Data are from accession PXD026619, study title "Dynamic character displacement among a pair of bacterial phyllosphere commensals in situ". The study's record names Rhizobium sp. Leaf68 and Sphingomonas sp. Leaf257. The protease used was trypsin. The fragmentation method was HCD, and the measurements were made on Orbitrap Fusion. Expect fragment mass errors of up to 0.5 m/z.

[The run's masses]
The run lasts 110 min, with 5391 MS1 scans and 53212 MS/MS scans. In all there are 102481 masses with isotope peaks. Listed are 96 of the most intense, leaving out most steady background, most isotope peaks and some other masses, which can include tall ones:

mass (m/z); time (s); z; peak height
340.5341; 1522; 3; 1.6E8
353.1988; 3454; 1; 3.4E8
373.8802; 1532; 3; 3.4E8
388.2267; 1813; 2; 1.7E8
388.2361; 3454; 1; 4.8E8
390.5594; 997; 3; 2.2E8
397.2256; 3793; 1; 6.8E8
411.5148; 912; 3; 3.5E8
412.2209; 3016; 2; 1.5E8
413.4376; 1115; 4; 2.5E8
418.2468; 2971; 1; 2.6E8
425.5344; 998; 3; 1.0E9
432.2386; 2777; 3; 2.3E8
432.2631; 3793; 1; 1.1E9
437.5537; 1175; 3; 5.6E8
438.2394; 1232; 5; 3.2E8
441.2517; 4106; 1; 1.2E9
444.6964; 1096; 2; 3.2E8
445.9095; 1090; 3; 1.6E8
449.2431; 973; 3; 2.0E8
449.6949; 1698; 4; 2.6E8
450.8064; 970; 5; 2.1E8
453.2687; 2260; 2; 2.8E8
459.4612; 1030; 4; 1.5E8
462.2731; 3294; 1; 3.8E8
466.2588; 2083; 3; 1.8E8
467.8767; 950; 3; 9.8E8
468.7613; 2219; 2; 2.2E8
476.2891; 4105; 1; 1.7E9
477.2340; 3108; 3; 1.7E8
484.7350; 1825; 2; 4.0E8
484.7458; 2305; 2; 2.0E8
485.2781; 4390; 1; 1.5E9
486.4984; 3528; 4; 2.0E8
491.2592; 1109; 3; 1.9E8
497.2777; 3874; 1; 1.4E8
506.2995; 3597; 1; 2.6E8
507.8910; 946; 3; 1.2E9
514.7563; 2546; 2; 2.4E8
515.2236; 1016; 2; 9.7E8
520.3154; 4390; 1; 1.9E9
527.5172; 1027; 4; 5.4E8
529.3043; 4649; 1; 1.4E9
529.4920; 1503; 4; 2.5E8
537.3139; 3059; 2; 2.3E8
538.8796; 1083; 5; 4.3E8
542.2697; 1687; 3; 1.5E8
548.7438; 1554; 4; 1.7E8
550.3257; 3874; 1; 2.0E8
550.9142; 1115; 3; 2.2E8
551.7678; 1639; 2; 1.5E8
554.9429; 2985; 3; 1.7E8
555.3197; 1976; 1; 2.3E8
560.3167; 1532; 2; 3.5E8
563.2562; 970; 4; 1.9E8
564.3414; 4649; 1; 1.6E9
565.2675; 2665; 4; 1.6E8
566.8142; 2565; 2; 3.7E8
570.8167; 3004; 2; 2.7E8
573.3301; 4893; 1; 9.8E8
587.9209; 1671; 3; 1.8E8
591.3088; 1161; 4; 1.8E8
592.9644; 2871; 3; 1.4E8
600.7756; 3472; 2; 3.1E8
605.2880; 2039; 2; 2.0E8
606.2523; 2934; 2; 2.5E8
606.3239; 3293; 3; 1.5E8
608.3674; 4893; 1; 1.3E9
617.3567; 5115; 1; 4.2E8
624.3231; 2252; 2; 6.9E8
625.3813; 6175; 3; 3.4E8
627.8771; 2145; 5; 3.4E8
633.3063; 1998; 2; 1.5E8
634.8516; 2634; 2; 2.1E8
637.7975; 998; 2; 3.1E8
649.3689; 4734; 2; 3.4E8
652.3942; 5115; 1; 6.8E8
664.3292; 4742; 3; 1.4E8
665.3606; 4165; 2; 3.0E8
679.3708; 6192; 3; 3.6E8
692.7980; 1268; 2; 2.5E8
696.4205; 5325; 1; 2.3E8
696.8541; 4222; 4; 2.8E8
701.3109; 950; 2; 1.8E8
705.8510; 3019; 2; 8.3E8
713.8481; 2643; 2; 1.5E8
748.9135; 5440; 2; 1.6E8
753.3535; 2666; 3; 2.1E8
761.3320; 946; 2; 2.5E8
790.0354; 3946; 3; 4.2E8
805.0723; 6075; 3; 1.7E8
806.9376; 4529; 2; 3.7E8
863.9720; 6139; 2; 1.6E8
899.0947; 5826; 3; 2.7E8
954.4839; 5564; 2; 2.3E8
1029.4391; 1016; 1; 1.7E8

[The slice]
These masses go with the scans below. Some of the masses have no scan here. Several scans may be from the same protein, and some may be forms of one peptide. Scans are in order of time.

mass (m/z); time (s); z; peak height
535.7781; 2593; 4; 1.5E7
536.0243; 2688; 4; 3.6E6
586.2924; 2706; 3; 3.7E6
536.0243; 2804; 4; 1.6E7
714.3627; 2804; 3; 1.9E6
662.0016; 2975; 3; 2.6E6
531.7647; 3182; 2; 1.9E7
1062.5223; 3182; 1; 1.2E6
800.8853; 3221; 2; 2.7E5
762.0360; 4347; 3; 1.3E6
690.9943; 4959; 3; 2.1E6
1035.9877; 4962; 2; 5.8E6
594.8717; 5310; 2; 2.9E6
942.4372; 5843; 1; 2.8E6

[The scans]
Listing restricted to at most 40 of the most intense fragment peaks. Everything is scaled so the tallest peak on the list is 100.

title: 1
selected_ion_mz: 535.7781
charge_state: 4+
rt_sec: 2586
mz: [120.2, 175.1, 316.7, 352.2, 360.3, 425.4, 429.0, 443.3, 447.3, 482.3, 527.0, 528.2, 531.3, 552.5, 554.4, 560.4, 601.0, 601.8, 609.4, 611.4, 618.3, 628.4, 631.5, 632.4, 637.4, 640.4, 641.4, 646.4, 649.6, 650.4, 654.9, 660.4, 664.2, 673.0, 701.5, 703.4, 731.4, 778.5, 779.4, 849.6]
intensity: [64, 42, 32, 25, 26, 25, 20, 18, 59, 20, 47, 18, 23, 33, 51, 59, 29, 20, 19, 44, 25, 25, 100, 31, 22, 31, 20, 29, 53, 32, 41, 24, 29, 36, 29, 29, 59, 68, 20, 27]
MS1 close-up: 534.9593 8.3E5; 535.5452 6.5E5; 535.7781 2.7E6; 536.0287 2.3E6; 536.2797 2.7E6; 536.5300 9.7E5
What it could be:
- INREFATSNGSNAFALSGKR, 50%
- INREFATSNGSNAFAISGKR, 50%
The I/L forms fit the peaks equally well.
Source protein: Outer membrane protein beta-barrel domain-containing protein (N4G62_15765, A0ABU5LU79, Sphingomonas sanguinis)
Matched peaks, assuming the first: {"120.2": "immonium F", "175.1": "y1", "360.3": "y3", "425.4": "y8++", "447.3": "y4", "482.3": "y9++", "531.3": "p-H2O++++", "554.4": "y11++", "560.4": "y5", "611.4": "y12++", "631.5": "y6", "632.4": "y6 iso1", "637.4": "b12-H2O++", "654.9": "y13++", "660.4": "b5", "673.0": "b13-H2O++", "703.4": "a6", "731.4": "b6", "778.5": "y7", "779.4": "y7 iso1", "849.6": "y8"}

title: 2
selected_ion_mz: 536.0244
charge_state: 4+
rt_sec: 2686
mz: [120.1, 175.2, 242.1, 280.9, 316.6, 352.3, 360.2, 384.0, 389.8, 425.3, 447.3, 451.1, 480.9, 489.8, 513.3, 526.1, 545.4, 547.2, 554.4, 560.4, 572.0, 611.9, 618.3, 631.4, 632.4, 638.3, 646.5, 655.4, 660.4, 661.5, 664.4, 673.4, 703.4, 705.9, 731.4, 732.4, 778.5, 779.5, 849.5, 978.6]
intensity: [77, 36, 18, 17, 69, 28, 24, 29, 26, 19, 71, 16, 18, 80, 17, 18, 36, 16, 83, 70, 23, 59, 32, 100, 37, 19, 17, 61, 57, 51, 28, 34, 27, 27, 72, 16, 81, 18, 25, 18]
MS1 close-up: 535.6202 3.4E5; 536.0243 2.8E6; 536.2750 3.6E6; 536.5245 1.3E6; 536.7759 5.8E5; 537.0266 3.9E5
What it could be:
- INREFATSN[+0.9840]GSNAFALSGKR, 45%
- INREFATSN[+0.9840]GSNAFAISGKR, 45%
- INREFATSNGSN[+0.9840]AFALSGKR, 5%
Source protein: Outer membrane protein beta-barrel domain-containing protein (N4G62_15765, A0ABU5LU79, Sphingomonas sanguinis)
Matched peaks, assuming the first: {"120.1": "immonium F", "175.2": "y1", "280.9": "y5++", "360.2": "y3", "389.8": "y7++", "425.3": "y8++", "447.3": "y4", "513.3": "b4", "526.1": "y10++", "554.4": "y11++", "560.4": "y5", "611.9": "y12++", "631.4": "y6", "632.4": "y6 iso1", "655.4": "y13++", "660.4": "b5", "673.4": "b13-H2O++", "703.4": "a6", "705.9": "y14++", "731.4": "b6", "732.4": "b6 iso1", "778.5": "y7", "779.5": "y7 iso1", "849.5": "y8"}

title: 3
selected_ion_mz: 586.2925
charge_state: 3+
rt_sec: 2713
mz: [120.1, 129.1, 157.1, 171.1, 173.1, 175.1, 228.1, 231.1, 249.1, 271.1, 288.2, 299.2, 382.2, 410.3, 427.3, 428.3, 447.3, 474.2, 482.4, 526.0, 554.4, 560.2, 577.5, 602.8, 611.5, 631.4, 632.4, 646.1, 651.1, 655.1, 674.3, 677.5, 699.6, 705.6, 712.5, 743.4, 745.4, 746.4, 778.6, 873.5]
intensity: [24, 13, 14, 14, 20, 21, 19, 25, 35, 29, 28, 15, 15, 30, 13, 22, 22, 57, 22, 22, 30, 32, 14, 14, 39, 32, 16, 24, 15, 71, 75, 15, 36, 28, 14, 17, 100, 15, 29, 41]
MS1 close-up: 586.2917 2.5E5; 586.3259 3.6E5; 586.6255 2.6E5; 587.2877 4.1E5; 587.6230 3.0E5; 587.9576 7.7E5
What it could be:
- EFATSNGSNAFALSGKR, 50%
- EFATSNGSNAFAISGKR, 50%
The I/L forms fit the peaks equally well.
Source protein: Outer membrane protein beta-barrel domain-containing protein (N4G62_15765, A0ABU5LU79, Sphingomonas sanguinis)
Matched peaks, assuming the first: {"120.1": "immonium F", "157.1": "y1-H2O", "175.1": "y1", "249.1": "a2", "447.3": "y4", "482.4": "y9++", "526.0": "y10++", "554.4": "y11++", "560.2": "y5", "611.5": "y12++", "631.4": "y6", "632.4": "y6 iso1", "655.1": "y13++", "699.6": "b14++", "705.6": "y14++", "778.6": "y7"}

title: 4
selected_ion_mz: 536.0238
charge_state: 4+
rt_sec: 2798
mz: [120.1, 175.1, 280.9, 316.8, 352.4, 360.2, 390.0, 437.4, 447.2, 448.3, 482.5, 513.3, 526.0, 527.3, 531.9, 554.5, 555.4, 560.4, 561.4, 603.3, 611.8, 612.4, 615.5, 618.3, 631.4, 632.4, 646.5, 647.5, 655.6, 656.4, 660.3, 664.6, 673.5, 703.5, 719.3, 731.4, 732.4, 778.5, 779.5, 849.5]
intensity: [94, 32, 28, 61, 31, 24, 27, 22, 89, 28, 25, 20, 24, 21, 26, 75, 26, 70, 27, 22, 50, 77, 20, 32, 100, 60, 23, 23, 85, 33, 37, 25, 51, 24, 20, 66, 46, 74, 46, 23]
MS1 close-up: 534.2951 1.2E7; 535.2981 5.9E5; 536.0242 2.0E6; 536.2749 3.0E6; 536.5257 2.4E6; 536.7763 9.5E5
What it could be:
- INREFATSN[+0.9840]GSNAFALSGKR, 85%
- INREFATSNGSN[+0.9840]AFALSGKR, 5%
- INREFATSNGSN[+0.9840]AFAISGKR, 5%
Source protein: Outer membrane protein beta-barrel domain-containing protein (N4G62_15765, A0ABU5LU79, Sphingomonas sanguinis)
Matched peaks, assuming the first: {"120.1": "immonium F", "175.1": "y1", "280.9": "y5++", "360.2": "y3", "390.0": "y7++", "437.4": "y13+++", "447.2": "y4", "448.3": "y4 iso1", "482.5": "y9++", "513.3": "b4", "526.0": "y10++", "531.9": "p-H2O++++", "554.5": "y11++", "560.4": "y5", "561.4": "y5 iso1", "603.3": "y12-NH3++ or y12-H2O++", "611.8": "y12++", "631.4": "y6", "655.6": "y13++", "660.3": "b5", "731.4": "b6", "778.5": "y7", "779.5": "y7 iso1", "849.5": "y8"}

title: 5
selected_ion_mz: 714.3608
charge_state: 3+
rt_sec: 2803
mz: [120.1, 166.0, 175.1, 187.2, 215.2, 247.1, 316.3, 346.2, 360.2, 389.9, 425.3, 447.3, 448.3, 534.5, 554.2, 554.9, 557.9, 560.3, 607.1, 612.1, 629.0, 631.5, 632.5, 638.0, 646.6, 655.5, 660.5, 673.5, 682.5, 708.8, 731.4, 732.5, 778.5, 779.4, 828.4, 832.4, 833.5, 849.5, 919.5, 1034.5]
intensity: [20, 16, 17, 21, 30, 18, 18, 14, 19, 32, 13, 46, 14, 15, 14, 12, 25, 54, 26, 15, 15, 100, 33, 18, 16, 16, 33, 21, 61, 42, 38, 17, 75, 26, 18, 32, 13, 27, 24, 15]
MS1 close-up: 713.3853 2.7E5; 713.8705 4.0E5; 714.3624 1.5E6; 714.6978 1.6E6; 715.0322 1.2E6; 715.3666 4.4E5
What it could be:
- INREFATSN[+0.9840]GSNAFALSGKR, 45%
- INREFATSN[+0.9840]GSNAFAISGKR, 45%
The I/L forms fit the peaks equally well.
Source protein: Outer membrane protein beta-barrel domain-containing protein (N4G62_15765, A0ABU5LU79, Sphingomonas sanguinis)
Matched peaks, assuming the first: {"120.1": "immonium F", "175.1": "y1", "316.3": "y6++", "360.2": "y3", "389.9": "y7++", "425.3": "y8++", "447.3": "y4", "448.3": "y4 iso1", "554.2": "y11++", "560.3": "y5", "612.1": "y12++", "631.5": "y6", "632.5": "y6 iso1", "638.0": "b12-H2O++", "646.6": "b12++ or y13-H2O++", "655.5": "y13++", "660.5": "b5", "673.5": "b13-H2O++", "682.5": "b13++", "731.4": "b6", "732.5": "b6 iso1", "778.5": "y7", "779.4": "y7 iso1", "832.4": "b7", "833.5": "b7 iso1", "849.5": "y8", "919.5": "b8", "1034.5": "b9"}

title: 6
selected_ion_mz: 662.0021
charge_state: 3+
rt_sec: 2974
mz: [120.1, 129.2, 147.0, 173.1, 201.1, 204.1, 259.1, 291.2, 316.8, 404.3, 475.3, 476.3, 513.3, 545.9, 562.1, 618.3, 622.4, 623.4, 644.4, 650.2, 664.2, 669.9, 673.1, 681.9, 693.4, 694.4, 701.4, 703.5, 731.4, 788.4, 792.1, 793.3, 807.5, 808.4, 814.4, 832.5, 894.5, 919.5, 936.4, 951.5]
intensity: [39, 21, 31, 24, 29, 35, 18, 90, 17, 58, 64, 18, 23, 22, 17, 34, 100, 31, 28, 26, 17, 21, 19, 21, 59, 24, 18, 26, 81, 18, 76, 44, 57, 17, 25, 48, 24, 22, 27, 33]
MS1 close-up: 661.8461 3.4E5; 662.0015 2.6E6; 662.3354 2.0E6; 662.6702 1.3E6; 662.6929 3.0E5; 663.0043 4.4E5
What it could be:
- INREFATSNGSNAFALSGK, 50%
- INREFATSNGSNAFAISGK, 50%
The I/L forms fit the peaks equally well.
Source protein: Outer membrane protein beta-barrel domain-containing protein (N4G62_15765, A0ABU5LU79, Sphingomonas sanguinis)
Matched peaks, assuming the first: {"120.1": "immonium F", "129.2": "y1-H2O", "147.0": "y1", "204.1": "y2", "291.2": "y3", "404.3": "y4", "475.3": "y5", "513.3": "b4", "545.9": "b10++", "622.4": "y6", "623.4": "y6 iso1", "673.1": "b13-H2O++", "681.9": "b13++", "693.4": "y7", "694.4": "y7 iso1", "731.4": "b6", "807.5": "y8", "808.4": "y8 iso1", "814.4": "b7-H2O", "832.5": "b7", "894.5": "y9", "919.5": "b8 or b18++", "936.4": "y18++", "951.5": "y10"}

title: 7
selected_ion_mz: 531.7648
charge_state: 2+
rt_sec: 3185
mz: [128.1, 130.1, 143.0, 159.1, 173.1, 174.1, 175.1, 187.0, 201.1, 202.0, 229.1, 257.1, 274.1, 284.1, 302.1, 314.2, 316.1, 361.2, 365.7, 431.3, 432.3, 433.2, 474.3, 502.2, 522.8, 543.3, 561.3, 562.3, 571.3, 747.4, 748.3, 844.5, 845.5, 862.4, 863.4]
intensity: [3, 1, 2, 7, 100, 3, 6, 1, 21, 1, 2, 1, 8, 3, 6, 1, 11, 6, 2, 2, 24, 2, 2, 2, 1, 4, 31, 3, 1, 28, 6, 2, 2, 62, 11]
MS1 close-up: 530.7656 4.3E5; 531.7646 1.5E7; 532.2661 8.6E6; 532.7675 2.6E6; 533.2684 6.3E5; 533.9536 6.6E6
What it could be:
- SIDWEASVR, 99%
Source protein: Outer membrane protein beta-barrel domain-containing protein (N4G62_15765, A0ABU5LU79, Sphingomonas sanguinis)
Matched peaks: {"159.1": "immonium W", "173.1": "a2", "175.1": "y1", "201.1": "b2", "274.1": "y2", "316.1": "b3", "361.2": "y3", "432.3": "y4", "433.2": "y4 iso1", "474.3": "a4", "502.2": "b4", "543.3": "y5-H2O", "561.3": "y5", "562.3": "y5 iso1", "747.4": "y6", "748.3": "y6 iso1", "844.5": "y7-H2O", "862.4": "y7", "863.4": "y7 iso1"}

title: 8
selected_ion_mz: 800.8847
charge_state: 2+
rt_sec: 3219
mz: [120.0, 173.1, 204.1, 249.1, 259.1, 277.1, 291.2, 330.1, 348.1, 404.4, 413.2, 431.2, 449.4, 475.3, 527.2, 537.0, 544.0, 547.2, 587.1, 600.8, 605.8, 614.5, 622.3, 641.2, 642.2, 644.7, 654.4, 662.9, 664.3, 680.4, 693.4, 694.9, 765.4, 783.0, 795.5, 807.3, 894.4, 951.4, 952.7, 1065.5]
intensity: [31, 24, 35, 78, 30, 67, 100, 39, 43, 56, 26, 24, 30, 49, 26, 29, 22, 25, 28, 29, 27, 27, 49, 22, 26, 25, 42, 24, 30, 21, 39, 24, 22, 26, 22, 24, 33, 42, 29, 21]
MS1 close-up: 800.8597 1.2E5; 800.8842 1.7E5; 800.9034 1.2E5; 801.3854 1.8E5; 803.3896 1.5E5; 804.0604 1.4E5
What it could be:
- EFATSNGSNAFALSGK, 50%
- EFATSNGSNAFAISGK, 50%
The I/L forms fit the peaks equally well.
Source protein: Outer membrane protein beta-barrel domain-containing protein (N4G62_15765, A0ABU5LU79, Sphingomonas sanguinis)
Matched peaks, assuming the first: {"120.0": "immonium F", "204.1": "y2", "249.1": "a2", "259.1": "b2-H2O", "277.1": "b2", "291.2": "y3", "330.1": "b3-H2O", "348.1": "b3", "404.4": "y4 or y8++", "431.2": "b4-H2O", "449.4": "b4", "475.3": "y5", "622.3": "y6", "662.9": "y14++", "693.4": "y7", "807.3": "y8", "894.4": "y9", "951.4": "y10", "1065.5": "y11"}

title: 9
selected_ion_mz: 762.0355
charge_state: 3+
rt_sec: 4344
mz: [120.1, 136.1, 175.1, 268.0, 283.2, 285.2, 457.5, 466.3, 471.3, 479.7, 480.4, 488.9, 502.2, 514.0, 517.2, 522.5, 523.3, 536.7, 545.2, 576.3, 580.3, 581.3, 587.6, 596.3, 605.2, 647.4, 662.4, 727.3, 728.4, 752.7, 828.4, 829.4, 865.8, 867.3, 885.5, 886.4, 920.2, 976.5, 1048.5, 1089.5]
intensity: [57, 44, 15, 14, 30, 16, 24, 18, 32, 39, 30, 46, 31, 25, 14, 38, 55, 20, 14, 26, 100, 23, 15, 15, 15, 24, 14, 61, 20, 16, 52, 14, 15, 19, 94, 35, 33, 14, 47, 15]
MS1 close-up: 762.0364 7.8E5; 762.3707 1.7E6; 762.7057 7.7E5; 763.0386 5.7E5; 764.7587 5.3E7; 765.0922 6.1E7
What it could be:
- GRAGYAANNTLFYGTFGGGYAR, 99%
Source protein: Outer membrane protein beta-barrel domain-containing protein (N4G62_15765, A0ABU5LU79, Sphingomonas sanguinis)
Matched peaks: {"120.1": "immonium F", "136.1": "immonium Y", "175.1": "y1", "285.2": "b3", "466.3": "y4", "488.9": "b10++", "523.3": "y5", "545.2": "b11++", "576.3": "b6", "580.3": "y6", "581.3": "y6 iso1", "647.4": "b7", "727.3": "y7", "728.4": "y7 iso1", "828.4": "y8", "829.4": "y8 iso1", "885.5": "y9", "886.4": "y9 iso1", "976.5": "b10", "1048.5": "y10", "1089.5": "b11"}

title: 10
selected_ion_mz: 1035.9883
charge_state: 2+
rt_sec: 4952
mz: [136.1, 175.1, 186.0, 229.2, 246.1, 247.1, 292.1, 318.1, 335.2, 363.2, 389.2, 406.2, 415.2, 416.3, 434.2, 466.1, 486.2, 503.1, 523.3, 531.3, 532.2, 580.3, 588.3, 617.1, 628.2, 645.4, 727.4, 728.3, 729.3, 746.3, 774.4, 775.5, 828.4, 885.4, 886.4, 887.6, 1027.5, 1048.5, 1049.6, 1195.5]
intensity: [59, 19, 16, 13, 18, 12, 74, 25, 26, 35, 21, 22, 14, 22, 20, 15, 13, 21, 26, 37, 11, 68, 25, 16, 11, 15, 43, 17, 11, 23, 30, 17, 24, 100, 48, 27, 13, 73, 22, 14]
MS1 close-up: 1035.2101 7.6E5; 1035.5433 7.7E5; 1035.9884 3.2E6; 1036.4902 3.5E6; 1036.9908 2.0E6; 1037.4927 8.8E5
Against scan 9, the neutral mass is about 213.12 Da lighter. Recurring here: that scan's y1, y4, y5, y6, y7, y8, y9 and y10. Moved by the same mass: scan 9's b6 to 363.2 (b4 here), b7 to 434.2 (b5 here).
What it could be:
- AGYAANNTLFYGTFGGGYAR, 99%
Source protein: Outer membrane protein beta-barrel domain-containing protein (N4G62_15765, A0ABU5LU79, Sphingomonas sanguinis)
Matched peaks: {"136.1": "immonium Y", "175.1": "y1", "246.1": "y2", "292.1": "b3", "335.2": "a4", "363.2": "b4", "406.2": "a5", "416.3": "b5-H2O", "434.2": "b5", "466.1": "y4", "523.3": "y5", "531.3": "b6-NH3", "532.2": "b6-NH3 iso1", "580.3": "y6", "645.4": "b7-NH3", "727.4": "y7", "728.3": "y7 iso1", "746.3": "b8-NH3", "828.4": "y8", "885.4": "y9", "886.4": "y9 iso1", "1048.5": "y10", "1049.6": "y10 iso1", "1195.5": "y11"}

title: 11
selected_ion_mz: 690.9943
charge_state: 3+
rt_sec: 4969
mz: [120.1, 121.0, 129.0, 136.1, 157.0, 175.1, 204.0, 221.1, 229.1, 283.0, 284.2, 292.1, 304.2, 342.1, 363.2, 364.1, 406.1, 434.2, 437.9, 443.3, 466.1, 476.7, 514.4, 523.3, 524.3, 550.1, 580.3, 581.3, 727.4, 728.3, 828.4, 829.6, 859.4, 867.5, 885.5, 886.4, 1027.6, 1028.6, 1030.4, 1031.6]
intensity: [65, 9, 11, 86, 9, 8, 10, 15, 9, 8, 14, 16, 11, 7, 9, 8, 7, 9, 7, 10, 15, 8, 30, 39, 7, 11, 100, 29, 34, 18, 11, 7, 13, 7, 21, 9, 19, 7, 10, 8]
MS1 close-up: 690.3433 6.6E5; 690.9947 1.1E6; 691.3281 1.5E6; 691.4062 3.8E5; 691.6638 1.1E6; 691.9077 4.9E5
Same neutral mass as scan 10, at another charge and at about the same time. Shared peaks include scan 10's b5, y1, y4, y5, y6, y7, y8 and y9.
What it could be:
- AGYAANNTLFYGTFGGGYAR, 99%
Source protein: Outer membrane protein beta-barrel domain-containing protein (N4G62_15765, A0ABU5LU79, Sphingomonas sanguinis)
Matched peaks: {"120.1": "immonium F", "129.0": "b2", "136.1": "immonium Y", "175.1": "y1", "229.1": "y2-NH3", "292.1": "b3", "363.2": "b4", "406.1": "a5", "434.2": "b5", "443.3": "y9++", "466.1": "y4", "523.3": "y5", "524.3": "y5 iso1", "580.3": "y6", "581.3": "y6 iso1", "727.4": "y7", "728.3": "y7 iso1", "828.4": "y8", "859.4": "b9-NH3", "867.5": "y9-H2O", "885.5": "y9", "886.4": "y9 iso1"}

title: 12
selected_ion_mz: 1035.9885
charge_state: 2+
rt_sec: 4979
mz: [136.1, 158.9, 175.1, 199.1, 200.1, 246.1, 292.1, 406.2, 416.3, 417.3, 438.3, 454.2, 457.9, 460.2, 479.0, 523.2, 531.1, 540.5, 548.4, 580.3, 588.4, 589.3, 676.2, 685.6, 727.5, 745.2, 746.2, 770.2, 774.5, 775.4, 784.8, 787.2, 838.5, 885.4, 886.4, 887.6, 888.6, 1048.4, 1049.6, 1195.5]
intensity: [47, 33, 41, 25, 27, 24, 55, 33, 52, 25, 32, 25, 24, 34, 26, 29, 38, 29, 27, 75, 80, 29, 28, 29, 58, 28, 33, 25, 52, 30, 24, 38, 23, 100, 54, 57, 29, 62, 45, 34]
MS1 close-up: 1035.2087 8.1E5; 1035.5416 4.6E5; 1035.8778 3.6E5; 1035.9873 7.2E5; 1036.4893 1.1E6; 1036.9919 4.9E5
Same precursor as scan 10 and at about the same time. Shared peaks include scan 10's y1, y2, y5, y6, y7, y9, y10 and y11.
What it could be:
- AGYAANNTLFYGTFGGGYAR, 99%
Source protein: Outer membrane protein beta-barrel domain-containing protein (N4G62_15765, A0ABU5LU79, Sphingomonas sanguinis)
Matched peaks: {"136.1": "immonium Y", "175.1": "y1", "246.1": "y2", "292.1": "b3", "406.2": "a5", "416.3": "b5-H2O", "523.2": "y5", "531.1": "b6-NH3", "548.4": "b6", "580.3": "y6", "727.5": "y7", "745.2": "b8-H2O", "746.2": "b8-NH3", "885.4": "y9", "886.4": "y9 iso1", "1048.4": "y10", "1049.6": "y10 iso1", "1195.5": "y11"}

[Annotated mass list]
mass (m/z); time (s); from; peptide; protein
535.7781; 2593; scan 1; INREFATSNGSNAFALSGKR (I or L uncertain); Outer membrane protein beta-barrel domain-containing protein (A0ABU5LU79)
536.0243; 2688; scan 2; INREFATSN[+0.9840]GSNAFALSGKR (site uncertain); Outer membrane protein beta-barrel domain-containing protein (A0ABU5LU79)
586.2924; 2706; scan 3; EFATSNGSNAFALSGKR (I or L uncertain); Outer membrane protein beta-barrel domain-containing protein (A0ABU5LU79)
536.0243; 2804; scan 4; INREFATSN[+0.9840]GSNAFALSGKR (site uncertain); Outer membrane protein beta-barrel domain-containing protein (A0ABU5LU79)
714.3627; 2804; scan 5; INREFATSN[+0.9840]GSNAFALSGKR (I or L uncertain); Outer membrane protein beta-barrel domain-containing protein (A0ABU5LU79)
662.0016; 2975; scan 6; INREFATSNGSNAFALSGK (I or L uncertain); Outer membrane protein beta-barrel domain-containing protein (A0ABU5LU79)
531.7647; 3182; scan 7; SIDWEASVR; Outer membrane protein beta-barrel domain-containing protein (A0ABU5LU79)
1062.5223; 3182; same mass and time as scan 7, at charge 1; SIDWEASVR; Outer membrane protein beta-barrel domain-containing protein (A0ABU5LU79)
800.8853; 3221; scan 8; EFATSNGSNAFALSGK (I or L uncertain); Outer membrane protein beta-barrel domain-containing protein (A0ABU5LU79)
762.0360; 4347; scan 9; GRAGYAANNTLFYGTFGGGYAR; Outer membrane protein beta-barrel domain-containing protein (A0ABU5LU79)
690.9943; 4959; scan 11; AGYAANNTLFYGTFGGGYAR; Outer membrane protein beta-barrel domain-containing protein (A0ABU5LU79)
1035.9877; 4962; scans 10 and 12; AGYAANNTLFYGTFGGGYAR; Outer membrane protein beta-barrel domain-containing protein (A0ABU5LU79)
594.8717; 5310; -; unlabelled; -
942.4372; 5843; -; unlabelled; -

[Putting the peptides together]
- Scans 1, 2, 3, 4, 5, 6, 7, 8, 9, 10, 11 and 12: 7 peptides of Outer membrane protein beta-barrel domain-containing protein (N4G62_15765, A0ABU5LU79, Sphingomonas sanguinis). These scans cover residues 155-205 of its 286 residues.